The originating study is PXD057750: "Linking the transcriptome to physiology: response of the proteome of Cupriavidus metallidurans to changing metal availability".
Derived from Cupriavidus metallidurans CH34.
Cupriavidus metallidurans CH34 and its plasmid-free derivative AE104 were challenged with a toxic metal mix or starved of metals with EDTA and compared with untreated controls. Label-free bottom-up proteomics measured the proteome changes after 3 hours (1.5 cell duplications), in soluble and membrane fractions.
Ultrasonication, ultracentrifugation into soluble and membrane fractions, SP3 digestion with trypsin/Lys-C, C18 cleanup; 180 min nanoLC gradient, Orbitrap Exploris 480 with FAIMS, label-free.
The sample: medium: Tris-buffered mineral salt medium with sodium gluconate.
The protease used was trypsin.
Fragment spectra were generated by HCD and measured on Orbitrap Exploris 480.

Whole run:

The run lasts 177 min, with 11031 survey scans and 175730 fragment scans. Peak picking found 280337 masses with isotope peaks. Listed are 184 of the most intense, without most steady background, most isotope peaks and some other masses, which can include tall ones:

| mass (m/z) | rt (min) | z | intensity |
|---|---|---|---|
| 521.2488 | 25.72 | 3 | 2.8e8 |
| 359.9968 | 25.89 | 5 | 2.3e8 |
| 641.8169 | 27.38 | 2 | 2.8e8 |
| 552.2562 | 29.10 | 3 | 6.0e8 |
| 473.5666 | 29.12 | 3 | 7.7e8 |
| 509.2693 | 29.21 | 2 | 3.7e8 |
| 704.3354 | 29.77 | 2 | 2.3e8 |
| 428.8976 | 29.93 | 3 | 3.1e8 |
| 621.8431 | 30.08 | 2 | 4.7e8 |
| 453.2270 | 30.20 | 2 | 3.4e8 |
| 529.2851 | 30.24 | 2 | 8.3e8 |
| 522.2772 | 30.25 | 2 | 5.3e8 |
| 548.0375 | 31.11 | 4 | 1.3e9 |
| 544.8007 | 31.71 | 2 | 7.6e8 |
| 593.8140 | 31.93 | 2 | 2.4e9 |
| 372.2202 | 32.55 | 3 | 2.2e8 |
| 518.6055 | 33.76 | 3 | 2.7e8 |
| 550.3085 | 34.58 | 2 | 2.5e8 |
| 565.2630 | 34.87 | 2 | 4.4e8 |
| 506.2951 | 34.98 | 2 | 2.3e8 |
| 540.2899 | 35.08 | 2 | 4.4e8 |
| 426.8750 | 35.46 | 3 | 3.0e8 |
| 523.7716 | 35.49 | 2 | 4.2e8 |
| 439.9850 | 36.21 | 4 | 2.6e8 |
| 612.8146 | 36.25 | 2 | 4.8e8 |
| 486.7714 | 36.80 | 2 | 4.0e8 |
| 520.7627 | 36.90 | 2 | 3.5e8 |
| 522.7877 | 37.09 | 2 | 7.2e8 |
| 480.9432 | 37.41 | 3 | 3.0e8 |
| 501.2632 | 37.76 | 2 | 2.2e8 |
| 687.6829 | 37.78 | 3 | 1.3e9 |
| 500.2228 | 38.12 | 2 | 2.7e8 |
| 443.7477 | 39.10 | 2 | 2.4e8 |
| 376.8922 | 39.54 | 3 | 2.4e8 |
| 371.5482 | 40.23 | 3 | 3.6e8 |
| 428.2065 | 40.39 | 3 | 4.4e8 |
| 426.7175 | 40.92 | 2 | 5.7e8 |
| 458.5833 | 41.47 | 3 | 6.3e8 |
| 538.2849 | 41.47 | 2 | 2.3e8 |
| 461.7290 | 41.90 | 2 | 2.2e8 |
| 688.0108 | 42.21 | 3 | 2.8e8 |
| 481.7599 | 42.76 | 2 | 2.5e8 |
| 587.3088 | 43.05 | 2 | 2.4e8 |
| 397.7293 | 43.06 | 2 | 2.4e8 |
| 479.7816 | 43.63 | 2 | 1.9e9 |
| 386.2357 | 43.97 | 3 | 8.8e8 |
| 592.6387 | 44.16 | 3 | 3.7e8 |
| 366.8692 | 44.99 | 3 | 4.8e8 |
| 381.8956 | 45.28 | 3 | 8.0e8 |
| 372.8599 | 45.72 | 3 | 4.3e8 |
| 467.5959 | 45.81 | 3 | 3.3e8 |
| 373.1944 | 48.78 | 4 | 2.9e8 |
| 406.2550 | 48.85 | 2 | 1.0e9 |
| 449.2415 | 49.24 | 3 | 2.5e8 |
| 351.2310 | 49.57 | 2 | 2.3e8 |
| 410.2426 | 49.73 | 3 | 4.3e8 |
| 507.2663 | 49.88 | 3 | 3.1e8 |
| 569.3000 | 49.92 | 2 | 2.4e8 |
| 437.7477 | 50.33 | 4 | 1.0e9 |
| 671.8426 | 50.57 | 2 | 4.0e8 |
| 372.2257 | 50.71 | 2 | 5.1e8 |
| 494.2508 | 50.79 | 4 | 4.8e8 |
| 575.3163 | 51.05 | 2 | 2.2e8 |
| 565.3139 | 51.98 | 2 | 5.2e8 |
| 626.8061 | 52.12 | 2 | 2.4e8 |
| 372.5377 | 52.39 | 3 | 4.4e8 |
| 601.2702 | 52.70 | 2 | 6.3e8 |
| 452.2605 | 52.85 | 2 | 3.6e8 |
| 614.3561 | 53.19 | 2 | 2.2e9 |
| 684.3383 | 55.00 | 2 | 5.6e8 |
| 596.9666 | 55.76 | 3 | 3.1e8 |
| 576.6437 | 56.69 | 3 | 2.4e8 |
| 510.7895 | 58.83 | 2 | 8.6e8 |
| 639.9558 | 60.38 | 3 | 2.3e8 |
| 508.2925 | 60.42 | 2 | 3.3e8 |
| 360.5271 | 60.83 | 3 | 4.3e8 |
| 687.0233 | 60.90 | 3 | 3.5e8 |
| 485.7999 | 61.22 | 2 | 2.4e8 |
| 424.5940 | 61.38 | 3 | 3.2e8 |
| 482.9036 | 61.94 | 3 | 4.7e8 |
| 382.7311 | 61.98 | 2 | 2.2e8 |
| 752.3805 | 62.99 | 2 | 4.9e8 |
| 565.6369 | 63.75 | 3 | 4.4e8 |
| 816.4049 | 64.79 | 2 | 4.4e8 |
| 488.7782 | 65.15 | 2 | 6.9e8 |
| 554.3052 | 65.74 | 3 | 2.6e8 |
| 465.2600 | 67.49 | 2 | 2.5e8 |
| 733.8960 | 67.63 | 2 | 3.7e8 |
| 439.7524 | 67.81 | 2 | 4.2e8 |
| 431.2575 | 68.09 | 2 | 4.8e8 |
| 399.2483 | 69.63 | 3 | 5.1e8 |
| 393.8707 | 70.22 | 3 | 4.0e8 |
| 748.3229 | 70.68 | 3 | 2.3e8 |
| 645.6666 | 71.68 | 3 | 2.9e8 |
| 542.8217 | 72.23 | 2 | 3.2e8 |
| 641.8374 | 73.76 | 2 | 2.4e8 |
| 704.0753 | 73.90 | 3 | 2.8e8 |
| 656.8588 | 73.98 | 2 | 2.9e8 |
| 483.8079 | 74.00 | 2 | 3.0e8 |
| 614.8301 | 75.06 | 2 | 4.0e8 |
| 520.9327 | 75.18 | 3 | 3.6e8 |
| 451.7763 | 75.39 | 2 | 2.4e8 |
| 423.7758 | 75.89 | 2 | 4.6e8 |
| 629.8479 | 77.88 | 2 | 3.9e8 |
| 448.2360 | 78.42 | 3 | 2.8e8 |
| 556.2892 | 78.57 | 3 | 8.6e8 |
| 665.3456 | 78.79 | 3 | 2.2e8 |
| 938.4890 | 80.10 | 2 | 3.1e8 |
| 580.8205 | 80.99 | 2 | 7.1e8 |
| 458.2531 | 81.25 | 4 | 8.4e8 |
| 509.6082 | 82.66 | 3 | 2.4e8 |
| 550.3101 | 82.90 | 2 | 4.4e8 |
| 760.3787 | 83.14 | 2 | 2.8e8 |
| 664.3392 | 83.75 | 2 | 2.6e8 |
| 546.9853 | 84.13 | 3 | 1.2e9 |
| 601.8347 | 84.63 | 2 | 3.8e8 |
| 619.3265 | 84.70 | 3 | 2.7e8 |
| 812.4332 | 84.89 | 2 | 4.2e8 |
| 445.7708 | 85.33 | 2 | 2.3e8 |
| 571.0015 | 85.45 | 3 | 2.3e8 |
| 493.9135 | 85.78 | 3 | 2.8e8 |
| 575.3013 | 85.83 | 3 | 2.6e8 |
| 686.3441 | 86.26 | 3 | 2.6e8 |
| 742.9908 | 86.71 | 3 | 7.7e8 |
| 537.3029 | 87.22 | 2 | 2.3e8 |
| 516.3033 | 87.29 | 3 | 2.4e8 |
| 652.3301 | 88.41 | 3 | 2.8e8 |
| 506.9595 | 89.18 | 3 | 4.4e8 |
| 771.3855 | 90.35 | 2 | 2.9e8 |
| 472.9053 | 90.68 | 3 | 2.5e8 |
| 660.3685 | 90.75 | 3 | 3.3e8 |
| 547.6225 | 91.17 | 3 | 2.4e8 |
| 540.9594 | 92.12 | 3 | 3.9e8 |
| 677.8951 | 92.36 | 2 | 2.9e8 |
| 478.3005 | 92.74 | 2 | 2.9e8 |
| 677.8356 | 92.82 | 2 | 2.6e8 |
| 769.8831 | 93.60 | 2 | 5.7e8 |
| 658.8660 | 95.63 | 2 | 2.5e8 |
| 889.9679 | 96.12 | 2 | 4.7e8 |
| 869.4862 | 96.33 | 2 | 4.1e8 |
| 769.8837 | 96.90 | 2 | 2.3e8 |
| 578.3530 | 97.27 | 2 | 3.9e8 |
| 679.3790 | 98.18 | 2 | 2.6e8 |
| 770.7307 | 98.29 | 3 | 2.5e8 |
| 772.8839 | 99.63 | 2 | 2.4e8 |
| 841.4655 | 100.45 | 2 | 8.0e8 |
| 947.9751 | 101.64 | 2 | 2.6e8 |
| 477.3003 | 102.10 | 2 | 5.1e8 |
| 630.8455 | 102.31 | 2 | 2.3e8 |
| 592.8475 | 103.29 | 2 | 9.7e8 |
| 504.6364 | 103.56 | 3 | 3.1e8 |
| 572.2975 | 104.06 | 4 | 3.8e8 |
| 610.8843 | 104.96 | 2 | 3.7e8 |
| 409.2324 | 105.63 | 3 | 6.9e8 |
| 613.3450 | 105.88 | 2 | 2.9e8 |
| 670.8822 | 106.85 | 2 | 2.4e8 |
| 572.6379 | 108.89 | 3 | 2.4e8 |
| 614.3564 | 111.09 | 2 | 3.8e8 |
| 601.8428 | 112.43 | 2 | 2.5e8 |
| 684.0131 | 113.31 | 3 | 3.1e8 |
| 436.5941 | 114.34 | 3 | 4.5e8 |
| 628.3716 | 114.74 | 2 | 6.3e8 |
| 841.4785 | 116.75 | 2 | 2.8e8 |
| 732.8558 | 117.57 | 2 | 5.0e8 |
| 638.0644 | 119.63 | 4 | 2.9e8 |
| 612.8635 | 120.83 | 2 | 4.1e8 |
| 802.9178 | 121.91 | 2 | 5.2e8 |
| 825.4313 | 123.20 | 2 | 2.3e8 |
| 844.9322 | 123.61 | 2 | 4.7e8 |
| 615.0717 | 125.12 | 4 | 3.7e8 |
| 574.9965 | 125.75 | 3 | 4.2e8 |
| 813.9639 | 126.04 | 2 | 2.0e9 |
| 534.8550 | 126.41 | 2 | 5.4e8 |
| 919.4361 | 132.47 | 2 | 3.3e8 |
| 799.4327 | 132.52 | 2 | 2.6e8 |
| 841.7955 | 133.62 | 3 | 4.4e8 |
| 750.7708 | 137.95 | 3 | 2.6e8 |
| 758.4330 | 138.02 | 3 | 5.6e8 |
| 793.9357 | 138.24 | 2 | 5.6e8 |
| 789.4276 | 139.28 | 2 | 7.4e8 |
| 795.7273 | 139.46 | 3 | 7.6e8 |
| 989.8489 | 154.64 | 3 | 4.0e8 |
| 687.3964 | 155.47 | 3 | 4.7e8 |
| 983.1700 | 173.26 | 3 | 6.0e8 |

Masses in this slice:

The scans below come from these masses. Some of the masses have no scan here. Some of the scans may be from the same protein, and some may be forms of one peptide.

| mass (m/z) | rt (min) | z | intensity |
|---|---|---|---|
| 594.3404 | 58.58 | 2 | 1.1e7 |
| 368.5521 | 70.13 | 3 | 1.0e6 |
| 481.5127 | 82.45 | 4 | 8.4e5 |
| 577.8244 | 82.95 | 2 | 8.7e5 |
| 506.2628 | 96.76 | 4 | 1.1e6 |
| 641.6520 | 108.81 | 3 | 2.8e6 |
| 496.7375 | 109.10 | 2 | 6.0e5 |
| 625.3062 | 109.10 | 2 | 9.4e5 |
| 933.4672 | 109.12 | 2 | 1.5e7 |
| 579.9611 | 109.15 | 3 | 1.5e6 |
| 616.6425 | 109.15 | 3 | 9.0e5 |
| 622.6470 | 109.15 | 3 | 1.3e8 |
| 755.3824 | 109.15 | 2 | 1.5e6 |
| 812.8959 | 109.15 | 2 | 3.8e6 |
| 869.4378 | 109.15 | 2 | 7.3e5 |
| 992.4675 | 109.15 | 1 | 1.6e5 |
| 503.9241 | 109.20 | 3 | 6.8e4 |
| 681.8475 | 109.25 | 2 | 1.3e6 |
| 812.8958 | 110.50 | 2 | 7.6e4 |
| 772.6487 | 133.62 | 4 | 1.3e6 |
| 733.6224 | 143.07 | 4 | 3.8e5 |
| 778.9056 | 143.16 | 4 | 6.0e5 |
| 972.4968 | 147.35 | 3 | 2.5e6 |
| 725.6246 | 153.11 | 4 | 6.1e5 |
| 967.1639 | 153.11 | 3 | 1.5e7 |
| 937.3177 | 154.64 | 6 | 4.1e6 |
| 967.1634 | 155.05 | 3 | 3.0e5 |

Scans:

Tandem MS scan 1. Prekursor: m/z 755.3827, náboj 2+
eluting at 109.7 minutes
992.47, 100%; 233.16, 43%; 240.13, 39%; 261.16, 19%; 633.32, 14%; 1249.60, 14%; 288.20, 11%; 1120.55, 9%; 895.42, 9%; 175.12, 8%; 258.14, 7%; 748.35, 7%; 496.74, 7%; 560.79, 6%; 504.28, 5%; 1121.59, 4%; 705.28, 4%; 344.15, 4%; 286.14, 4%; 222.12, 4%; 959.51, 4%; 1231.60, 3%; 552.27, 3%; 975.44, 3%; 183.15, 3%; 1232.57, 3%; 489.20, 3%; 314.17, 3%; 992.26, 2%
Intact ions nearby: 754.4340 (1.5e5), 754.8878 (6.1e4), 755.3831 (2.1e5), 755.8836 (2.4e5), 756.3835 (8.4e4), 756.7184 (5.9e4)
Ions assigned: 175.12 y1, 288.20 y2, 504.28 y4, 633.32 y5, 748.35 y6, 895.42 y7, 992.47 y8, 496.74 y8++, 1120.55 y9, 560.79 y9++, 1249.60 y10, 261.16 b2, 975.44 y8-NH3, 552.27 y9-NH3++, 1231.60 y10-H2O, 1232.57 y10-NH3, 233.16 a2, 240.13 internal EK-H2O, 258.14 internal EK, 489.20 internal PFDE, 705.28 internal PFDESE
Peptide: FIEKPFDESELR
How sure: near certain, 99%
Source protein: Two component transcriptional regulator, LuxR family (Rmet_1194, Q1LP46)

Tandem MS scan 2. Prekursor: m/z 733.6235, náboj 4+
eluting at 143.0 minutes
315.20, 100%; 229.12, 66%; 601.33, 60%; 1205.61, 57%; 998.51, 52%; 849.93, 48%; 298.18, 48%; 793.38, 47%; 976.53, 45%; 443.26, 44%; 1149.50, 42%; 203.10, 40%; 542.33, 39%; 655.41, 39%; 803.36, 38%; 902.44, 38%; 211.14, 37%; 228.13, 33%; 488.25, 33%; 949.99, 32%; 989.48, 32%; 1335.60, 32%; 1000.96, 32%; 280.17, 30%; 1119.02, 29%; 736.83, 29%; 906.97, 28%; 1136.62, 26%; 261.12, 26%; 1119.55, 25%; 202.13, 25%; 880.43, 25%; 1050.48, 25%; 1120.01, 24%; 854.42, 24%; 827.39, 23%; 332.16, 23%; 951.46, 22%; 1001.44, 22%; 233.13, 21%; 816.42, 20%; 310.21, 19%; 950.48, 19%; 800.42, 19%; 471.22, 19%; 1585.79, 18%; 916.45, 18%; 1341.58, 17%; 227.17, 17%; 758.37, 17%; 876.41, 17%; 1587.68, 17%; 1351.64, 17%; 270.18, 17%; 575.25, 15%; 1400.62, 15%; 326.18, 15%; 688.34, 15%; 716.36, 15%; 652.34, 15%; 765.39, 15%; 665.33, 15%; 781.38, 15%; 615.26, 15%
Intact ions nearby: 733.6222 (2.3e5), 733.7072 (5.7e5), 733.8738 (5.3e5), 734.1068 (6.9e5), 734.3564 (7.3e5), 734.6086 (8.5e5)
Ions assigned: 652.34 y6, 880.43 y8, 261.12 b2, 332.16 b3, 575.25 b5, 688.34 b6, 803.36 b7, 916.45 b8, 816.42 y8-CH4SO, 233.13 a2
Peptide: M(ox)IAENIDIPIVFITGHGDVPMAVSTM(ox)K
How sure: likely, 80%
Runners-up: M(ox)IAENIDIPIVFITGHGDVPM(ox)AVSTMK, long shot, 10%
The doubt is over which residue is modified.
Source protein: Two component transcriptional regulator, LuxR family (Rmet_1194, Q1LP46)
Likely interfering peptide: DIAGVLQHVADKVDHWC(cam)LC(cam)DLPTDR [z=4] - 229.12 b2, 488.25 y4, 601.33 y5, 716.36 y6, 989.48 y8, 1149.50 y9, 1587.68 y12

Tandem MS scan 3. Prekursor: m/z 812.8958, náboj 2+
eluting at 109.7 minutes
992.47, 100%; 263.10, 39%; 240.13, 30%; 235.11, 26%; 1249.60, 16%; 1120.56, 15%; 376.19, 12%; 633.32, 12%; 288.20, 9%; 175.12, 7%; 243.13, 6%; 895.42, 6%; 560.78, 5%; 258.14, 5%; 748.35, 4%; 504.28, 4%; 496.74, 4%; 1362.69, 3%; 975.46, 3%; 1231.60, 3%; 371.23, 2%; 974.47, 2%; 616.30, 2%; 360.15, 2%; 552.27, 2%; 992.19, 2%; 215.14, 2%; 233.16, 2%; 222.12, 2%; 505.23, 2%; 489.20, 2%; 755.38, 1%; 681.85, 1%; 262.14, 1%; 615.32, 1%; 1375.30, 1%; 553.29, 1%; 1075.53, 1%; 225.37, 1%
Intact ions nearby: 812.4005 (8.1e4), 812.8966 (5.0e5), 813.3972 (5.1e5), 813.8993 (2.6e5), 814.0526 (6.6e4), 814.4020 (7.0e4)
Compared with scan 1, the neutral mass is about 115.03 Da heavier. The two peak together, so the shorter may have broken off the longer in the ion source. Shared peaks include that scan's y1, y2, y4, y6, y7, y9, y9++ and y10. Moved by the same mass: that scan's b2 to 376.19 (b3 here).
Ions assigned: 175.12 y1, 288.20 y2, 504.28 y4, 748.35 y6, 895.42 y7, 1120.56 y9, 560.78 y9++, 1249.60 y10, 1362.69 y11, 681.85 y11++, 755.38 y12++, 263.10 b2, 376.19 b3, 505.23 b4, 633.32 b5, 992.47 b8, 496.74 b8++, 552.27 y9-NH3++, 1231.60 y10-H2O, 616.30 b5-NH3, 974.47 b8-H2O, 975.46 b8-NH3, 235.11 a2, 215.14 internal IE-CO, 240.13 internal EK-H2O, 243.13 internal IE, 258.14 internal EK, 360.15 internal PFD, 371.23 internal IEK
Peptide: DFIEKPFDESELR
How sure: near certain, 99%
Source protein: Two component transcriptional regulator, LuxR family (Rmet_1194, Q1LP46)

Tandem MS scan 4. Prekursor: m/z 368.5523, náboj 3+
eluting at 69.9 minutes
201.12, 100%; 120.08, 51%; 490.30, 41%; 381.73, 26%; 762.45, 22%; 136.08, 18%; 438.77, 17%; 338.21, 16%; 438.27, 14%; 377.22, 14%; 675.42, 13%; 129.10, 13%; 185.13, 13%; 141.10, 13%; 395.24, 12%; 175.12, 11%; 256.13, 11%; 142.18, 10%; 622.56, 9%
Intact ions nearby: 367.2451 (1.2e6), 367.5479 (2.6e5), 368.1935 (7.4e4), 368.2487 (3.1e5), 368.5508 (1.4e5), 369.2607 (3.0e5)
Ions assigned: 175.12 y1, 377.22 y3, 490.30 y4, 675.42 y5, 338.21 y5++, 762.45 y6, 381.73 y6++, 438.27 y7++, 201.12 a2
Peptide: DLLSK(cam)LTTR
How sure: very likely, 90%
Source protein: Two component transcriptional regulator, LuxR family (Rmet_1194, Q1LP46)

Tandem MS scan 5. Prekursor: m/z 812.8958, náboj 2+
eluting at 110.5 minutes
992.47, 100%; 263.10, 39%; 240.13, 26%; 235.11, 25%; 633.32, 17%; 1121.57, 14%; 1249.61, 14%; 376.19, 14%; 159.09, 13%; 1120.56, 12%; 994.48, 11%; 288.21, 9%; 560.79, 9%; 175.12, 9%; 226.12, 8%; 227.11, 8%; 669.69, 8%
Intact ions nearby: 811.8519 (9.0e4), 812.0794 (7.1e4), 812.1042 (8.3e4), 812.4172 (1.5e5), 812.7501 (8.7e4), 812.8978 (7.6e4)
Same precursor as scan 3. The peaks in common include that scan's b3, b5, b8, y1, y2, y9, y9++ and y10.
Ions assigned: 175.12 y1, 288.21 y2, 1120.56 y9, 560.79 y9++, 1249.61 y10, 263.10 b2, 376.19 b3, 633.32 b5, 992.47 b8, 235.11 a2, 1121.57 y9 iso1
Peptide: DFIEKPFDESELR
How sure: near certain, 99%
Source protein: Two component transcriptional regulator, LuxR family (Rmet_1194, Q1LP46)

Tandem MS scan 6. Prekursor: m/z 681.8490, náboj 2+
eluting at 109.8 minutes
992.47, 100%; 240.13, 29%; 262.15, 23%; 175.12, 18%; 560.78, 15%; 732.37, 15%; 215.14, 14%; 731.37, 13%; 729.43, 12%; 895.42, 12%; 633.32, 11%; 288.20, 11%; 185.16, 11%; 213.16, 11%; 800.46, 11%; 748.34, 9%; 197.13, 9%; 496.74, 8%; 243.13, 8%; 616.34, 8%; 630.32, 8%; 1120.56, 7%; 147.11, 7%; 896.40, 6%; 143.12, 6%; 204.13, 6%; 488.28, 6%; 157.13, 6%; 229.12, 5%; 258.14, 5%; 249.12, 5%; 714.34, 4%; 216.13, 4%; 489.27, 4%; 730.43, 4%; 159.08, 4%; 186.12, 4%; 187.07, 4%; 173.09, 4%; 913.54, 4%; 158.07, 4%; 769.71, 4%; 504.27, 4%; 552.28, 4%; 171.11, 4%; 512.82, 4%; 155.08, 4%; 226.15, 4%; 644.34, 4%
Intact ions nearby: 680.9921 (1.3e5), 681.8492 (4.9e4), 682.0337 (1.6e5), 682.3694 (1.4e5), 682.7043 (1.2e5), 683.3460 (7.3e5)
Against scan 1, this peptide measures about 147.07 Da lighter. The peaks in common include that scan's y2, y5, y6, y7, y8, y8++, y9 and y9++.
Ions assigned: 175.12 y1, 288.20 y2, 633.32 y5, 748.34 y6, 895.42 y7, 992.47 y8, 496.74 y8++, 1120.56 y9, 560.78 y9++, 243.13 b2, 552.28 y9-NH3++, 215.14 a2, 226.15 internal KP, 240.13 internal EK-H2O, 258.14 internal EK
Peptide: IEKPFDESELR
How sure: near certain, 99%
Source protein: Two component transcriptional regulator, LuxR family (Rmet_1194, Q1LP46)

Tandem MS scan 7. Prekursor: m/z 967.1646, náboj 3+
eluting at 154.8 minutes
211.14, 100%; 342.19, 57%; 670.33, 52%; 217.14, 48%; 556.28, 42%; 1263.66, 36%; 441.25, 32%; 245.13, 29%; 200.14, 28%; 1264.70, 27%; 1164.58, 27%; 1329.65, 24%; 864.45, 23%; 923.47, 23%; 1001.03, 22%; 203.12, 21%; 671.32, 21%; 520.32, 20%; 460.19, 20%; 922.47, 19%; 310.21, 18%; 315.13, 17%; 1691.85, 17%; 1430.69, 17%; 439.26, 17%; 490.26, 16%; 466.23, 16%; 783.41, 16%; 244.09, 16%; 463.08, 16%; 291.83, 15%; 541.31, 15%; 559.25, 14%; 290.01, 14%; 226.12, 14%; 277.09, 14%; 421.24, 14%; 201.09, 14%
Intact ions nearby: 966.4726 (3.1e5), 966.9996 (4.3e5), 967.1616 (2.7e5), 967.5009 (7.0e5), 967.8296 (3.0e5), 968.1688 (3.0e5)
Ions assigned: 466.23 y4, 864.45 y8, 1329.65 y13, 1430.69 y14, 245.13 b2, 559.25 b5, 217.14 a2
Peptide: MIAENIDIPIVFITGHGDVPMAVSTMK
How sure: toss-up, 60%
Source protein: Two component transcriptional regulator, LuxR family (Rmet_1194, Q1LP46), if the peptide is right

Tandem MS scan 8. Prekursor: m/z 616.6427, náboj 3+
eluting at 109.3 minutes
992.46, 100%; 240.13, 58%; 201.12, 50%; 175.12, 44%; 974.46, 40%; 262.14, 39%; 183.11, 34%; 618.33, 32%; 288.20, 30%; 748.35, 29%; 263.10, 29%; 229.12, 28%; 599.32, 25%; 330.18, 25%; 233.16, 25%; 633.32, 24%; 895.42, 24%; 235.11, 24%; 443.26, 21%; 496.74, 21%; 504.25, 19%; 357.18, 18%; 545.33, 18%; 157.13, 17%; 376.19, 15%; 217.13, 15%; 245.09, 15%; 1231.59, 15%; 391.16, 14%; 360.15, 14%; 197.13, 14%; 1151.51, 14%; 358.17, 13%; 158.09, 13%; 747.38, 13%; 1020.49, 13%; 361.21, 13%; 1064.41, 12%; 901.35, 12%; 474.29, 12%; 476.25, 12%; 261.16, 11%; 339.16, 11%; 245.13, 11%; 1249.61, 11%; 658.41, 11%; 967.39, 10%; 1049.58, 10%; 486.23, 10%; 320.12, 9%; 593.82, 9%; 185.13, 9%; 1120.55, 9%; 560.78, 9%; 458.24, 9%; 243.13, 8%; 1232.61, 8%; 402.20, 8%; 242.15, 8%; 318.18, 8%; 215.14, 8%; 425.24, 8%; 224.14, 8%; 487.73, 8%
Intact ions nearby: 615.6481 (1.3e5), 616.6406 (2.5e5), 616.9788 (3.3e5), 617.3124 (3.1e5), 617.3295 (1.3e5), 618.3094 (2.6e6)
Ions assigned: nothing assigned
Peptide: no confident match

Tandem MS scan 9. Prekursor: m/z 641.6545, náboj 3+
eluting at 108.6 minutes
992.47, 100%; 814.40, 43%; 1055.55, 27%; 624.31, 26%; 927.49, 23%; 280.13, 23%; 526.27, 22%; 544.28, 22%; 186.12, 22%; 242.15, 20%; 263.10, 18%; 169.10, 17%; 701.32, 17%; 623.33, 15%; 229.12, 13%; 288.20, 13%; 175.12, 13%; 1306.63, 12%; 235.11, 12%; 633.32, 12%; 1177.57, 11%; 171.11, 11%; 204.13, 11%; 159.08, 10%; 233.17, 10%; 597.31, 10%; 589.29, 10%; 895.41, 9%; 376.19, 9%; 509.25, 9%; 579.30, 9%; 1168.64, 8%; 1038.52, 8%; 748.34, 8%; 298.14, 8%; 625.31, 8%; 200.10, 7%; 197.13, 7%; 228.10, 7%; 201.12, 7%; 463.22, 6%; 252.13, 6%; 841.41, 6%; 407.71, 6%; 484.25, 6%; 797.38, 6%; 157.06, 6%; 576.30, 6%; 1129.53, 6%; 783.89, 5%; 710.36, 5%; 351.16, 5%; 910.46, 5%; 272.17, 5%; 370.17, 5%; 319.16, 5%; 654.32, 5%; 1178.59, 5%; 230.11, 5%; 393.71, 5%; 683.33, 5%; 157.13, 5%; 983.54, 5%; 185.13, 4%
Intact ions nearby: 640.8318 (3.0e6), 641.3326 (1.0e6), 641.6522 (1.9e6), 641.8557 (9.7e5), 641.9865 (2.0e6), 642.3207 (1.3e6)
Compared with scan 3, this peptide measures about 298.16 Da heavier. Shared peaks include scan 3's y1, y2, y6 and y7.
Ions assigned: 175.12 y1, 288.20 y2, 633.32 y5, 748.34 y6, 895.41 y7, 992.47 y8, 1177.57 y9, 589.29 y9++, 1306.63 y10, 710.36 y11++, 783.89 y12++, 841.41 y13++, 242.15 b3, 579.30 b10-H2O++, 376.19 internal IDF
Peptide: GAIDFIEK(cam)PFDESELR
How sure: very likely, 90%
Source protein: Two component transcriptional regulator, LuxR family (Rmet_1194, Q1LP46)

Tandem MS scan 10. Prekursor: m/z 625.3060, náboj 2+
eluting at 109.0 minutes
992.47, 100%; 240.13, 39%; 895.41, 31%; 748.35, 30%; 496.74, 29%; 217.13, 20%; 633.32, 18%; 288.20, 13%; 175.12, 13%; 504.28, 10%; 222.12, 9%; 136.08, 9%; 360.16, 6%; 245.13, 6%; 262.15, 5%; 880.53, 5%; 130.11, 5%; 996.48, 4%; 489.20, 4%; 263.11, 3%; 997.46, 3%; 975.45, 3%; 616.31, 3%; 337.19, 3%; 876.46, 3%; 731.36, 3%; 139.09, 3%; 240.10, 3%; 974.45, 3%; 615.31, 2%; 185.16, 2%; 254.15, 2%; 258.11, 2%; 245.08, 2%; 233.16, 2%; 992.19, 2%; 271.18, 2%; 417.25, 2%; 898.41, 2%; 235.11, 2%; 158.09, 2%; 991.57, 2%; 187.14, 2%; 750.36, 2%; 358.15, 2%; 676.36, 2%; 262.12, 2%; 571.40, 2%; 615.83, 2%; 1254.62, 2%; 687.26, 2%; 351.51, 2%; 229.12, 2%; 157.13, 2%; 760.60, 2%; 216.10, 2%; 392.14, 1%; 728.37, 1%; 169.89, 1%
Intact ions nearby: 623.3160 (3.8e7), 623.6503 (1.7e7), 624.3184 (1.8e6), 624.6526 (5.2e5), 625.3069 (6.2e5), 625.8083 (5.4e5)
Relative to scan 6, the neutral mass is about 113.09 Da lighter. Shared peaks include scan 6's y1, y2, y5, y6, y7, y8 and y8++.
Ions assigned: 175.12 y1, 288.20 y2, 417.25 y3, 504.28 y4, 633.32 y5, 748.35 y6, 895.41 y7, 992.47 y8, 496.74 y8++, 158.09 y1-NH3, 271.18 y2-NH3, 615.31 y5-H2O, 974.45 y8-H2O, 975.45 y8-NH3, 240.13 b2-H2O, 337.19 b3-H2O, 616.31 precursor-H2O++, 217.13 internal PF-CO, 245.13 internal PF, 360.16 internal PFD, 392.14 internal FDE, 489.20 internal PFDE
Peptide: EKPFDESELR
How sure: near certain, 99%
Source protein: Two component transcriptional regulator, LuxR family (Rmet_1194, Q1LP46)

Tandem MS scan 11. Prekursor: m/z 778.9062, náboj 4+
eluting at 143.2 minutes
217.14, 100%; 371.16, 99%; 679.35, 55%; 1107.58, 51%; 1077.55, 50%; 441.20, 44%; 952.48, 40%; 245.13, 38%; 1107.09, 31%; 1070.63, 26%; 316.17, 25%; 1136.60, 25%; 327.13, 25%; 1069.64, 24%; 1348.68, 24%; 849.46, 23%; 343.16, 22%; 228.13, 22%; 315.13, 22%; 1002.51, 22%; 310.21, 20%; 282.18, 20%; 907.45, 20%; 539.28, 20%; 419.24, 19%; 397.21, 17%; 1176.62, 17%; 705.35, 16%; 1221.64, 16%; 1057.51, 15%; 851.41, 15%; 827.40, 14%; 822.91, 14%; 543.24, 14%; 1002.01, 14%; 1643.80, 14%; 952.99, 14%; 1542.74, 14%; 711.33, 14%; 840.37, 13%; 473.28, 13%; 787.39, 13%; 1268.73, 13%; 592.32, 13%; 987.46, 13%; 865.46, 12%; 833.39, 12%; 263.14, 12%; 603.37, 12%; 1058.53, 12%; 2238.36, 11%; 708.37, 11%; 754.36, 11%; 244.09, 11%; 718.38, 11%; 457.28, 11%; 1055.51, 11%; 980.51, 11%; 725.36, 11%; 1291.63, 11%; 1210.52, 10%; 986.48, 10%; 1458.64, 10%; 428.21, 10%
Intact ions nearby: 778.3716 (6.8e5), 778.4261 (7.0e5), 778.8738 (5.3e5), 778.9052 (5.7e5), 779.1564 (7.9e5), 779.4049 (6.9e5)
Ions assigned: 592.32 y4, 679.35 y5, 849.46 y7, 980.51 y8, 1077.55 y9, 539.28 y9++, 1176.62 y10, 1348.68 y12, 1542.74 y14, 1643.80 y15, 952.48 y17++, 1002.01 y18++, 1107.09 y20++, 245.13 b2, 316.17 b3, 1058.53 b20-NH3++, 217.14 a2, 310.21 internal PIV, 315.13 internal AEN, 343.16 internal NID, 428.21 internal IAEN, 457.28 internal PIVF, 1002.51 y18++ iso1, 1107.58 y20++ iso1
Peptide: MIAENIDIPIVFITGHGDVPMAVSTMK(cam)R
How sure: likely, 65%
Runners-up: MIAENIDIPIVFITGHGDVPMAVSTM(cam)KR, long shot, 5%
The doubt is over which residue is modified.
Source protein: Two component transcriptional regulator, LuxR family (Rmet_1194, Q1LP46), if the peptide is right

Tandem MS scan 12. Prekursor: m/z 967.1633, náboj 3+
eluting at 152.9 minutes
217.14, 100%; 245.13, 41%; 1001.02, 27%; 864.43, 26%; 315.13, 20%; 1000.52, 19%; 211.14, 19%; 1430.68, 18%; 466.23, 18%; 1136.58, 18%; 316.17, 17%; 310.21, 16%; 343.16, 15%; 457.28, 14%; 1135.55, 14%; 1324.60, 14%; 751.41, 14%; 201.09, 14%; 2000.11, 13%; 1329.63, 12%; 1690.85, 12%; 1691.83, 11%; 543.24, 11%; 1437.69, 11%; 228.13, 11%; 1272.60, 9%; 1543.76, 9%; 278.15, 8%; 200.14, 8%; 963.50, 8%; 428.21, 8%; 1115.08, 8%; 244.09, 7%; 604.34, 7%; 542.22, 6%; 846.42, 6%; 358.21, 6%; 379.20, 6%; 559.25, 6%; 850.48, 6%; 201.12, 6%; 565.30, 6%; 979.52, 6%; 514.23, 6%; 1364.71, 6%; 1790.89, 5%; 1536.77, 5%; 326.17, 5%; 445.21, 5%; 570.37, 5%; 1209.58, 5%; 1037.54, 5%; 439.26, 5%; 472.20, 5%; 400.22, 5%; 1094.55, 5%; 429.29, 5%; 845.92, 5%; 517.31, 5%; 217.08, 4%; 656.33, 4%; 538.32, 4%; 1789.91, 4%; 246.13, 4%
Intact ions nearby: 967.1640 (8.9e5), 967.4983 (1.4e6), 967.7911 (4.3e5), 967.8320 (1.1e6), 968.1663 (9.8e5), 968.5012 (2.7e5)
Ions assigned: 278.15 y2, 379.20 y3, 466.23 y4, 565.30 y5, 864.43 y8, 963.50 y9, 1135.55 y11, 1272.60 y12, 1329.63 y13, 1430.68 y14, 1543.76 y15, 1690.85 y16, 845.92 y16++, 1789.91 y17, 1000.52 y19++, 245.13 b2, 316.17 b3, 445.21 b4, 559.25 b5, 846.42 y8-H2O, 217.14 a2, 200.14 internal NI-CO, 201.09 internal AE, 211.14 internal IP, 228.13 internal NI, 244.09 internal EN, 310.21 internal PIV, 315.13 internal AEN, 326.17 internal DIP, 343.16 internal NID, 428.21 internal IAEN, 439.26 internal IDIP, 457.28 internal PIVF, 472.20 internal ENID, 570.37 internal PIVFI, 1001.02 y19++ iso1
Peptide: MIAENIDIPIVFITGHGDVPMAVSTMK
How sure: near certain, 99%
Source protein: Two component transcriptional regulator, LuxR family (Rmet_1194, Q1LP46)

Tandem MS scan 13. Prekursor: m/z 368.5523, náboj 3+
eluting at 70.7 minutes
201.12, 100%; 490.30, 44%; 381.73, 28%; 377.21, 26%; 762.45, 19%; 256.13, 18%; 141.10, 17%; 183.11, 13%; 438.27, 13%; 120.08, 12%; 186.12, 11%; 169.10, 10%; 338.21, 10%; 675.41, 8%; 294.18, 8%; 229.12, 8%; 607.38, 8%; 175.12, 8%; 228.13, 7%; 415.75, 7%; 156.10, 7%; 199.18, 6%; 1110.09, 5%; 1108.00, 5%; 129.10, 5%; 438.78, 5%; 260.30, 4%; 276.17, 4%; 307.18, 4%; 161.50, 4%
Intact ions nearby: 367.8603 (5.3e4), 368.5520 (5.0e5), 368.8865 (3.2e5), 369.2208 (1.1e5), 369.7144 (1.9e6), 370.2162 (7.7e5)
The same precursor as scan 4. Shared peaks include that scan's y1, y3, y4, y5, y5++, y6, y6++ and y7++.
Ions assigned: 175.12 y1, 276.17 y2, 377.21 y3, 490.30 y4, 675.41 y5, 338.21 y5++, 762.45 y6, 381.73 y6++, 438.27 y7++, 229.12 b2, 201.12 a2
Peptide: DLLSK(cam)LTTR
How sure: very likely, 90%
Source protein: Two component transcriptional regulator, LuxR family (Rmet_1194, Q1LP46)

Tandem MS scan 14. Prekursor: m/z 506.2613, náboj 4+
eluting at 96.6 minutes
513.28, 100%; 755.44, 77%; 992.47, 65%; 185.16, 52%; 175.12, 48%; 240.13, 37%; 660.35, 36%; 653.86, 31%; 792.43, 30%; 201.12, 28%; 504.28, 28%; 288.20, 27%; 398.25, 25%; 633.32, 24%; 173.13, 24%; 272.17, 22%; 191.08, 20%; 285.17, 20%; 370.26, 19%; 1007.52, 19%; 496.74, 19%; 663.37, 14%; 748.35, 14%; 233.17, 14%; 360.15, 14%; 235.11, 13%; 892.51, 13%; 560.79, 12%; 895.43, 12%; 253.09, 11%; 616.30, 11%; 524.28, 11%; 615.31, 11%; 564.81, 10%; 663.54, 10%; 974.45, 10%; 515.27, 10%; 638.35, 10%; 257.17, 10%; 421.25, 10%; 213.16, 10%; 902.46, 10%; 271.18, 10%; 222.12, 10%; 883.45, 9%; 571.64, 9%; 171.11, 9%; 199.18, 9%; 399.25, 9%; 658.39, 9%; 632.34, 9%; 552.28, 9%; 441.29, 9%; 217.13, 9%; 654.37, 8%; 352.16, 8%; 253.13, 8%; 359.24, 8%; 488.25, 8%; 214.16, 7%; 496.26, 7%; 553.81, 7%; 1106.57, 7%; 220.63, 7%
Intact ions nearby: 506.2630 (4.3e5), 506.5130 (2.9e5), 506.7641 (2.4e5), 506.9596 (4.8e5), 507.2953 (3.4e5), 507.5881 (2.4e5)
Against scan 9, this peptide measures about 99.07 Da heavier. Shared peaks include that scan's y1, y2, y5, y6, y7 and y8.
Ions assigned: 175.12 y1, 288.20 y2, 504.28 y4, 633.32 y5, 748.35 y6, 895.43 y7, 992.47 y8, 496.74 y8++, 560.79 y9++, 285.17 b3, 398.25 b4, 513.28 b5, 660.35 b6, 902.46 b8, 271.18 y2-NH3, 615.31 y5-H2O, 616.30 y5-NH3, 974.45 y8-H2O, 552.28 y9-NH3++, 496.26 b5-NH3, 257.17 a3, 370.26 a4, 360.15 internal PFD, 488.25 internal KPFD
Peptide: RGAIDFIEKPFDESELR
How sure: near certain, 99%
Source protein: Two component transcriptional regulator, LuxR family (Rmet_1194, Q1LP46)
Likely interfering peptide: VLSIVDHPALDAIR [z=3] - 213.16 b2, 359.24 y3, 658.39 y6, 755.44 y7, 1007.52 y9

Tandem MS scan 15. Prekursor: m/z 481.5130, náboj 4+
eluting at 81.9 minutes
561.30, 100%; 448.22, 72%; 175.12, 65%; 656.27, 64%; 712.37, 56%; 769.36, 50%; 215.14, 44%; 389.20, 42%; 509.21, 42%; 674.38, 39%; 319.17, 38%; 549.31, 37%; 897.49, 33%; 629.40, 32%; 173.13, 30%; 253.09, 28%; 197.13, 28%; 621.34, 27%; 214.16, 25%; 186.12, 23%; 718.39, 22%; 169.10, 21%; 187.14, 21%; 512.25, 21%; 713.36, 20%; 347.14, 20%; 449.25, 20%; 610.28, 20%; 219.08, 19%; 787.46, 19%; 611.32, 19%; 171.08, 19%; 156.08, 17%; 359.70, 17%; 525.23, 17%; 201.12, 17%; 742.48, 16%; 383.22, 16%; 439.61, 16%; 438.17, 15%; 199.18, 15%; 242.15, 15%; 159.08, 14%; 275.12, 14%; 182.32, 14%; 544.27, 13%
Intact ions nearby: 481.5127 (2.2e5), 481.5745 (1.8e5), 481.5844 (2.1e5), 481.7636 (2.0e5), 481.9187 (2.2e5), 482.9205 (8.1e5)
Ions assigned: 175.12 y1, 383.22 y3, 512.25 y4, 712.37 y6, 897.49 y7, 449.25 y7++, 549.31 y9++, 561.30 y15+++, 242.15 b2, 525.23 b5-H2O, 214.16 a2
Peptide: QIADDLGISIK(cam)TVEAHR
How sure: very likely, 90%
Source protein: Two component transcriptional regulator, LuxR family (Rmet_1194, Q1LP46)

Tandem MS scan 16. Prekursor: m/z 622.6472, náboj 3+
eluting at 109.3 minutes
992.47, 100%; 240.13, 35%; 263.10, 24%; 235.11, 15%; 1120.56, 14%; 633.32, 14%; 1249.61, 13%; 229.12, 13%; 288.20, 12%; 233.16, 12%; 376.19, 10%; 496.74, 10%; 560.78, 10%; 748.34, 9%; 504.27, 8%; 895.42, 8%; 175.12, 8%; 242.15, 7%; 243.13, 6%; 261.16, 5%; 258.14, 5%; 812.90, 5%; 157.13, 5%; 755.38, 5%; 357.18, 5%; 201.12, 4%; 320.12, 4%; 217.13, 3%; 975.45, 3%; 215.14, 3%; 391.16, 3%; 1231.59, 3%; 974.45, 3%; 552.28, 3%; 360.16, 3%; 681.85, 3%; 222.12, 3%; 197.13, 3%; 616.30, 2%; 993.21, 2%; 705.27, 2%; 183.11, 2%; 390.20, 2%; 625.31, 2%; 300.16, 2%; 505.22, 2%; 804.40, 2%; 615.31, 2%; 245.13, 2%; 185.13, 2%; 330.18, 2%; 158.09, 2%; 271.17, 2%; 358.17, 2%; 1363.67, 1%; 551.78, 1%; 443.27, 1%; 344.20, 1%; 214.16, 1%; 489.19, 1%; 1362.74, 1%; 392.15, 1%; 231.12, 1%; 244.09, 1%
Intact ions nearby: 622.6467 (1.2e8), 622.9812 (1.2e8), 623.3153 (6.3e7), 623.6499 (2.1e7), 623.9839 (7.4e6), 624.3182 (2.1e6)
Against scan 9, the neutral mass is about 57.02 Da lighter. Shared peaks include scan 9's b3, y1, y2, y5, y6, y7 and y8. Shifted by that mass, divided by the ion's charge: that scan's y9 to 1120.56, y9++ to 560.78, y10 to 1249.61, y11++ to 681.85, y12++ to 755.38.
Ions assigned: 175.12 y1, 288.20 y2, 504.27 y4, 633.32 y5, 748.34 y6, 895.42 y7, 992.47 y8, 496.74 y8++, 1120.56 y9, 560.78 y9++, 1249.61 y10, 625.31 y10++, 681.85 y11++, 755.38 y12++, 812.90 y13++, 242.15 b3, 357.18 b4, 158.09 y1-NH3, 271.17 y2-NH3, 615.31 y5-H2O, 616.30 y5-NH3, 974.45 y8-H2O, 975.45 y8-NH3, 551.78 y9-H2O++, 552.28 y9-NH3++, 1231.59 y10-H2O, 214.16 a3, 157.13 internal AI-CO, 185.13 internal AI, 201.12 internal ID-CO, 215.14 internal IE-CO, 217.13 internal PF-CO, 229.12 internal ID, 233.16 internal FI-CO, 235.11 internal DF-CO, 240.13 internal EK-H2O, 243.13 internal IE, 245.13 internal PF, 258.14 internal EK, 261.16 internal FI, 263.10 internal DF, 300.16 internal AID, 360.16 internal PFD, 376.19 internal IDF, 390.20 internal FIE, 705.27 internal PFDESE
Peptide: GAIDFIEKPFDESELR
How sure: near certain, 99%
Source protein: Two component transcriptional regulator, LuxR family (Rmet_1194, Q1LP46)

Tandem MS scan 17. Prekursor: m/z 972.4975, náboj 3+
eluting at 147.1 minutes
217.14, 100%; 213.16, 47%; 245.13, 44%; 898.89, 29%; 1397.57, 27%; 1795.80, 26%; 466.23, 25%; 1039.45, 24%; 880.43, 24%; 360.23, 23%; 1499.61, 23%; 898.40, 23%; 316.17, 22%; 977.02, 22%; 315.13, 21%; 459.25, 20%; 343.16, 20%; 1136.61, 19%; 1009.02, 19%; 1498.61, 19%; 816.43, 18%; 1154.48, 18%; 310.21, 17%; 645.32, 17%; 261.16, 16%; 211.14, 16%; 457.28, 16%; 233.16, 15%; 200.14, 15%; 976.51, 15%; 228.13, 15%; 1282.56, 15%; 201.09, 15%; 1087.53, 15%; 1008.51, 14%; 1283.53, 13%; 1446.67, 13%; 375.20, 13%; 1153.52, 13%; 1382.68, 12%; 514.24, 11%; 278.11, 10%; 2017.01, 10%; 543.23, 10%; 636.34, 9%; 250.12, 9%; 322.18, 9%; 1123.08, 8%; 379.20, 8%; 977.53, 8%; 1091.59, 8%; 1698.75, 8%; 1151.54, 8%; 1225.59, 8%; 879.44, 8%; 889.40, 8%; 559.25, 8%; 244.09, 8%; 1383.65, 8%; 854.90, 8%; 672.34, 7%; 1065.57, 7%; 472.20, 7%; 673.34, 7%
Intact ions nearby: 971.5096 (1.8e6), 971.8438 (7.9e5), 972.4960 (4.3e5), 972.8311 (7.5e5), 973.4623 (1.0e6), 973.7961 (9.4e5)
Relative to scan 12, the neutral mass is about 16.00 Da heavier. The peaks in common include scan 12's b2, b3, b5, y3 and y4. Shifted by that mass, divided by the ion's charge: scan 12's y8 to 880.43, y11 to 1151.54, y14 to 1446.67, y19++ to 1008.51.
Ions assigned: 379.20 y3, 466.23 y4, 636.34 y6, 880.43 y8, 1151.54 y11, 1446.67 y14, 1008.51 y19++, 245.13 b2, 316.17 b3, 559.25 b5, 672.34 b6, 816.43 y8-CH4SO, 976.51 y19-CH4SO++, 217.14 a2, 310.21 internal PIV, 315.13 internal AEN, 343.16 internal NID, 360.23 internal IVF, 457.28 internal PIVF, 472.20 internal ENID, 977.02 y19-CH4SO++ iso1, 1009.02 y19++ iso1
Peptide: MIAENIDIPIVFITGHGDVPM(ox)AVSTMK
How sure: very likely, 90%
Source protein: Two component transcriptional regulator, LuxR family (Rmet_1194, Q1LP46)

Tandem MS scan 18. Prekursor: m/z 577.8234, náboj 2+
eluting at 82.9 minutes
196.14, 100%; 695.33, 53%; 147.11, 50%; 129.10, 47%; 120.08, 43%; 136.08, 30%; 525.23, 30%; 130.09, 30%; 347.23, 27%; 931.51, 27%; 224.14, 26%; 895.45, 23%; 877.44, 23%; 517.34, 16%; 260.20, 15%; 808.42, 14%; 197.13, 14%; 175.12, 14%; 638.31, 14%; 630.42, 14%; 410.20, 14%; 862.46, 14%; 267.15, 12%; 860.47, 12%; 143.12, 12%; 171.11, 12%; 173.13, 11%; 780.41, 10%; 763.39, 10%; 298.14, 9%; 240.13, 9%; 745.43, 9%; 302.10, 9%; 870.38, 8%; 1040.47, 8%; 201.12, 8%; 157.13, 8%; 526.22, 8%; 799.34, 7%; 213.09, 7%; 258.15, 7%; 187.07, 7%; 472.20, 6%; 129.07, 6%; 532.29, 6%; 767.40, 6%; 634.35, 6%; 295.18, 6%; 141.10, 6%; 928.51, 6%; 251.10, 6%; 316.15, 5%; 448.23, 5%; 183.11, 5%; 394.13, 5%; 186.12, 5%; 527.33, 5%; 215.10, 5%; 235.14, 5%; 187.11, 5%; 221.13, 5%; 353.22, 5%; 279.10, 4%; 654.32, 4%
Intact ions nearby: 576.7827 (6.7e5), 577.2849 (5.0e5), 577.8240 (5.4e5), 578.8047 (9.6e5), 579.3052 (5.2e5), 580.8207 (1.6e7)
Ions assigned: nothing assigned
Peptide: no confident match

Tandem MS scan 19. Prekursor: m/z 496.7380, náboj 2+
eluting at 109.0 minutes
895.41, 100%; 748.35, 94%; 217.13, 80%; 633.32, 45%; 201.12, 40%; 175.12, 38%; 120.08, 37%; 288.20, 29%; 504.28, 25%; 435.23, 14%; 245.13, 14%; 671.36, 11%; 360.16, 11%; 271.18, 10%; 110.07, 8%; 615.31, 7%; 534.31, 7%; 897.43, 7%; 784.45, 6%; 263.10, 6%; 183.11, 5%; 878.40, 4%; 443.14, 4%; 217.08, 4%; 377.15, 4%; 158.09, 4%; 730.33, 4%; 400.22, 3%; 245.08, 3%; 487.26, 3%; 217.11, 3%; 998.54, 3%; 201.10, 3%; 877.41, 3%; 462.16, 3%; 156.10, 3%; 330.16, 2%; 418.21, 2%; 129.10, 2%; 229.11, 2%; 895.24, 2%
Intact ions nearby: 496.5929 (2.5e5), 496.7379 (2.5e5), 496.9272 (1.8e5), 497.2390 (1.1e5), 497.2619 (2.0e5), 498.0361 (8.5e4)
Compared with scan 10, this peptide measures about 257.14 Da lighter. The peaks in common include that scan's y1, y2, y4, y5, y6 and y7.
Ions assigned: 175.12 y1, 288.20 y2, 504.28 y4, 633.32 y5, 748.35 y6, 895.41 y7, 245.13 b2, 360.16 b3, 158.09 y1-NH3, 271.18 y2-NH3, 615.31 y5-H2O, 730.33 y6-H2O, 877.41 y7-H2O, 878.40 y7-NH3, 217.13 a2, 217.08 internal ES, 245.08 internal DE, 263.10 internal FD, 330.16 internal SEL, 120.08 immonium F
Peptide: PFDESELR
How sure: near certain, 99%
Source protein: Two component transcriptional regulator, LuxR family (Rmet_1194, Q1LP46)

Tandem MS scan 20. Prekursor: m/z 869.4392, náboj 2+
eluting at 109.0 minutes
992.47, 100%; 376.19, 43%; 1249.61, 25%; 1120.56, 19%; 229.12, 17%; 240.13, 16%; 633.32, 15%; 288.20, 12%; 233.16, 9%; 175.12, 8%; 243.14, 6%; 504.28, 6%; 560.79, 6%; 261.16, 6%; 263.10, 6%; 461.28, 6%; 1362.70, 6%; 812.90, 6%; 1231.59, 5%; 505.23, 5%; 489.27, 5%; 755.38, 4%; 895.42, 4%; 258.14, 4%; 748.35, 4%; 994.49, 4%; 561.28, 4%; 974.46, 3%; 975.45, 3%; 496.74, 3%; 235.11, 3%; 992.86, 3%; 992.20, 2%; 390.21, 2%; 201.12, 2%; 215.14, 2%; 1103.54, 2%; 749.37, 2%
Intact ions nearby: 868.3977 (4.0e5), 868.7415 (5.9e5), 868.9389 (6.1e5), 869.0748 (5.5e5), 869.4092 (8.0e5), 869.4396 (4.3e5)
Relative to scan 3, this peptide measures about 113.09 Da heavier. The two peak together, so the shorter may have broken off the longer in the ion source. Shared peaks include that scan's y4, y6, y7, y9, y9++, y10, y11 and y12++. Moved by the same mass: scan 3's b2 to 376.19 (b3 here), b3 to 489.27 (b4 here).
Ions assigned: 175.12 y1, 288.20 y2, 504.28 y4, 633.32 y5, 748.35 y6, 895.42 y7, 992.47 y8, 496.74 y8++, 1120.56 y9, 560.79 y9++, 1249.61 y10, 1362.70 y11, 755.38 y12++, 812.90 y13++, 229.12 b2, 376.19 b3, 489.27 b4, 974.46 y8-H2O, 975.45 y8-NH3, 1103.54 y9-NH3, 1231.59 y10-H2O, 201.12 a2, 461.28 a4, 215.14 internal IE-CO, 233.16 internal FI-CO, 235.11 internal DF-CO, 240.13 internal EK-H2O, 243.14 internal IE, 258.14 internal EK, 261.16 internal FI, 263.10 internal DF, 505.23 internal DFIE
Peptide: IDFIEKPFDESELR
How sure: near certain, 99%
Source protein: Two component transcriptional regulator, LuxR family (Rmet_1194, Q1LP46)

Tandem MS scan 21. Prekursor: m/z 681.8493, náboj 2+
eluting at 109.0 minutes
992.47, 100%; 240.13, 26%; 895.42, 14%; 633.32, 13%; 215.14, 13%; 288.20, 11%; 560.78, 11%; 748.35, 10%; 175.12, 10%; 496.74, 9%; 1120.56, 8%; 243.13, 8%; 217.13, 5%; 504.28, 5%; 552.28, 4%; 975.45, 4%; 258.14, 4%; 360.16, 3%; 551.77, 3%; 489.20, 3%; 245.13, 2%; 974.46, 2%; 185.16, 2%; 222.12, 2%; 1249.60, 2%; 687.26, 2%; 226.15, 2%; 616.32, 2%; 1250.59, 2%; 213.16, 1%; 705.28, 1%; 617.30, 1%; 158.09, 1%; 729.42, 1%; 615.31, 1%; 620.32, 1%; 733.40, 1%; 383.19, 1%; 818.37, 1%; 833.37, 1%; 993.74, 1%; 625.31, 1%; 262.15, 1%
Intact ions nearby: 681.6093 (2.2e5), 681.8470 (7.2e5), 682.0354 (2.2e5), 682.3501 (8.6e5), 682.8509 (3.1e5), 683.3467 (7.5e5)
The same precursor as scan 6. Shared peaks include scan 6's y2, y5, y6, y7, y8, y8++, y9 and y9++.
Ions assigned: 175.12 y1, 288.20 y2, 504.28 y4, 633.32 y5, 748.35 y6, 895.42 y7, 992.47 y8, 496.74 y8++, 1120.56 y9, 560.78 y9++, 1249.60 y10, 625.31 y10++, 243.13 b2, 158.09 y1-NH3, 615.31 y5-H2O, 974.46 y8-H2O, 975.45 y8-NH3, 551.77 y9-H2O++, 552.28 y9-NH3++, 215.14 a2, 217.13 internal PF-CO, 226.15 internal KP, 240.13 internal EK-H2O, 245.13 internal PF, 258.14 internal EK, 360.16 internal PFD, 489.20 internal PFDE, 705.28 internal PFDESE
Peptide: IEKPFDESELR
How sure: near certain, 99%
Source protein: Two component transcriptional regulator, LuxR family (Rmet_1194, Q1LP46)

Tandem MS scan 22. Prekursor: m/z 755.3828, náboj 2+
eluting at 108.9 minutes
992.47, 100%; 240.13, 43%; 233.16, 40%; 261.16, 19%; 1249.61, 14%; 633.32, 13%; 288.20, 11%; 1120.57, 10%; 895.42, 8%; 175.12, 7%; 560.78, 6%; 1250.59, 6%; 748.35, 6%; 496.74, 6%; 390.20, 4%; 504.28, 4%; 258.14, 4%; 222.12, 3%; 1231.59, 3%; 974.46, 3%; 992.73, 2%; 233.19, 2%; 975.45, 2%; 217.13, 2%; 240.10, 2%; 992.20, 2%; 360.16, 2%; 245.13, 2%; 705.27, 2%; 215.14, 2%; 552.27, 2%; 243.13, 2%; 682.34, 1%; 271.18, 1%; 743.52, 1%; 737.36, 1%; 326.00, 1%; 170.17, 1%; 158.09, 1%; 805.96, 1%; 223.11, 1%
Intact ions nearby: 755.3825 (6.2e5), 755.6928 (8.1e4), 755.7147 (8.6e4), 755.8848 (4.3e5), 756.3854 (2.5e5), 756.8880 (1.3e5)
Same precursor as scan 1. Shared peaks include scan 1's y5, y6, y7, y8, y8++, y9, y9++ and y10.
Ions assigned: 175.12 y1, 288.20 y2, 504.28 y4, 633.32 y5, 748.35 y6, 895.42 y7, 992.47 y8, 496.74 y8++, 1120.57 y9, 560.78 y9++, 1249.61 y10, 261.16 b2, 390.20 b3, 158.09 y1-NH3, 271.18 y2-NH3, 974.46 y8-H2O, 975.45 y8-NH3, 552.27 y9-NH3++, 1231.59 y10-H2O, 233.16 a2, 215.14 internal IE-CO, 217.13 internal PF-CO, 240.13 internal EK-H2O, 243.13 internal IE, 245.13 internal PF, 258.14 internal EK, 360.16 internal PFD, 705.27 internal PFDESE
Peptide: FIEKPFDESELR
How sure: near certain, 99%
Source protein: Two component transcriptional regulator, LuxR family (Rmet_1194, Q1LP46)

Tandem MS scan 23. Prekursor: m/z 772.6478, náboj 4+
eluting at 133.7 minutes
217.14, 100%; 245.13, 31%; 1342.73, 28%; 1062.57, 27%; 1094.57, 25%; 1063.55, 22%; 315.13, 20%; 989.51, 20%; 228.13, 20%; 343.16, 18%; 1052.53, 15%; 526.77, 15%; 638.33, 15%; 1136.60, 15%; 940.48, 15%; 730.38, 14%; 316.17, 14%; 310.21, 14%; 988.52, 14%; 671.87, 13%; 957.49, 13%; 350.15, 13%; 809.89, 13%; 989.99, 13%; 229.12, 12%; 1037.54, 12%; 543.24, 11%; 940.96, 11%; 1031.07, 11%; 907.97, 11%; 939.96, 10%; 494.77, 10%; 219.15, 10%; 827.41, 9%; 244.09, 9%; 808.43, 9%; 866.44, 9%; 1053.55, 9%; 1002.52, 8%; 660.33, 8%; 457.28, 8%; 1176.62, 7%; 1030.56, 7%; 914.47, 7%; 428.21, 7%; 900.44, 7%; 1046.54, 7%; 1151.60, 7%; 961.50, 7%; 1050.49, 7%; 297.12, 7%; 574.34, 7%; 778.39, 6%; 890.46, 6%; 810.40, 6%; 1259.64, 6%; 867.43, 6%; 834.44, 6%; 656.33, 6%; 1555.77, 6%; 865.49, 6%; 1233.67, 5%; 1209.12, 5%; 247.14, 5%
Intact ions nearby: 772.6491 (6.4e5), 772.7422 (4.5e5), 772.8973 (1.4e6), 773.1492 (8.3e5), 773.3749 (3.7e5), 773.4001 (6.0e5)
Against scan 17, this peptide measures about 172.09 Da heavier. Recurring here: that scan's b2 and b3. Shifted by that mass, divided by the ion's charge: scan 17's y4 to 638.33 (y5 here), y6 to 808.43 (y7 here), y8 to 1052.53 (y9 here), y19++ to 1094.57 (y20++ here).
Ions assigned: 638.33 y5, 808.43 y7, 1052.53 y9, 526.77 y9++, 1151.60 y10, 809.89 y15++, 866.44 y16++, 939.96 y17++, 989.51 y18++, 1094.57 y20++, 245.13 b2, 316.17 b3, 900.44 b8, 988.52 y9-CH4SO, 494.77 y9-CH4SO++, 907.97 y17-CH4SO++, 1037.54 y19-NH3++, 1062.57 y20-CH4SO++, 217.14 a2, 297.12 internal AEN-H2O, 310.21 internal PIV, 315.13 internal AEN, 343.16 internal NID, 428.21 internal IAEN, 457.28 internal PIVF
Peptide: MIAENIDIPIVFITGHGDVPM(ox)AVSTM(ox)KR
How sure: very likely, 90%
Source protein: Two component transcriptional regulator, LuxR family (Rmet_1194, Q1LP46)

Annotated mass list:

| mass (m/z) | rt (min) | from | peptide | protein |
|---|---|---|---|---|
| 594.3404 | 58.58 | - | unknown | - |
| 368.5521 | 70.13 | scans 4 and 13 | DLLSK(cam)LTTR | Two component transcriptional regulator, LuxR family (Q1LP46) |
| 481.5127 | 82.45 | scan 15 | QIADDLGISIK(cam)TVEAHR | Two component transcriptional regulator, LuxR family (Q1LP46) |
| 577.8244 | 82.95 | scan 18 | unknown | - |
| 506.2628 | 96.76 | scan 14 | RGAIDFIEKPFDESELR | Two component transcriptional regulator, LuxR family (Q1LP46) |
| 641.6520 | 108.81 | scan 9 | GAIDFIEK(cam)PFDESELR | Two component transcriptional regulator, LuxR family (Q1LP46) |
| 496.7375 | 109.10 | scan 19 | PFDESELR | Two component transcriptional regulator, LuxR family (Q1LP46) |
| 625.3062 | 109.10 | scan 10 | EKPFDESELR | Two component transcriptional regulator, LuxR family (Q1LP46) |
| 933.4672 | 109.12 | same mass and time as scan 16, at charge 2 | GAIDFIEKPFDESELR | Two component transcriptional regulator, LuxR family (Q1LP46) |
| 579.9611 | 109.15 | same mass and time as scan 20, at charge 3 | IDFIEKPFDESELR | Two component transcriptional regulator, LuxR family (Q1LP46) |
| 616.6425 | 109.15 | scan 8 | unknown | - |
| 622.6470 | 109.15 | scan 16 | GAIDFIEKPFDESELR | Two component transcriptional regulator, LuxR family (Q1LP46) |
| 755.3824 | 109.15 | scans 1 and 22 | FIEKPFDESELR | Two component transcriptional regulator, LuxR family (Q1LP46) |
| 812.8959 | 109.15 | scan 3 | DFIEKPFDESELR | Two component transcriptional regulator, LuxR family (Q1LP46) |
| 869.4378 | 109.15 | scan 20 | IDFIEKPFDESELR | Two component transcriptional regulator, LuxR family (Q1LP46) |
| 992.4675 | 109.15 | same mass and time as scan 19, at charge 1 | PFDESELR | Two component transcriptional regulator, LuxR family (Q1LP46) |
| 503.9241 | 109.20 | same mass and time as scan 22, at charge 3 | FIEKPFDESELR | Two component transcriptional regulator, LuxR family (Q1LP46) |
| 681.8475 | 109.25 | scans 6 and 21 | IEKPFDESELR | Two component transcriptional regulator, LuxR family (Q1LP46) |
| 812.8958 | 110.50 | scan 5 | DFIEKPFDESELR | Two component transcriptional regulator, LuxR family (Q1LP46) |
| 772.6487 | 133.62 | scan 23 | MIAENIDIPIVFITGHGDVPM(ox)AVSTM(ox)KR | Two component transcriptional regulator, LuxR family (Q1LP46) |
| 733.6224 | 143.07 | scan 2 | M(ox)IAENIDIPIVFITGHGDVPMAVSTM(ox)K (site uncertain) | Two component transcriptional regulator, LuxR family (Q1LP46) |
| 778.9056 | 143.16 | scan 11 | MIAENIDIPIVFITGHGDVPMAVSTMK(cam)R (uncertain) | Two component transcriptional regulator, LuxR family (Q1LP46), if the peptide is right |
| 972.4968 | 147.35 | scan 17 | MIAENIDIPIVFITGHGDVPM(ox)AVSTMK | Two component transcriptional regulator, LuxR family (Q1LP46) |
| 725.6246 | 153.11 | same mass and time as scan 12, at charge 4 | MIAENIDIPIVFITGHGDVPMAVSTMK | Two component transcriptional regulator, LuxR family (Q1LP46) |
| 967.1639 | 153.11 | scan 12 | MIAENIDIPIVFITGHGDVPMAVSTMK | Two component transcriptional regulator, LuxR family (Q1LP46) |
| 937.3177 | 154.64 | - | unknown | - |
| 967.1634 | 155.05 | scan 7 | MIAENIDIPIVFITGHGDVPMAVSTMK (uncertain) | Two component transcriptional regulator, LuxR family (Q1LP46), if the peptide is right |

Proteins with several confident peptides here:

- Scans 1, 2, 3, 4, 5, 6, 9, 10, 12, 13, 14, 15, 16, 17, 19, 20, 21, 22 and 23: 12 peptides of Two component transcriptional regulator, LuxR family (Rmet_1194, Q1LP46). These scans cover residues 78-121, 146-154 and 170-186 of its 210 residues. Scans 7 and 11 may belong here too.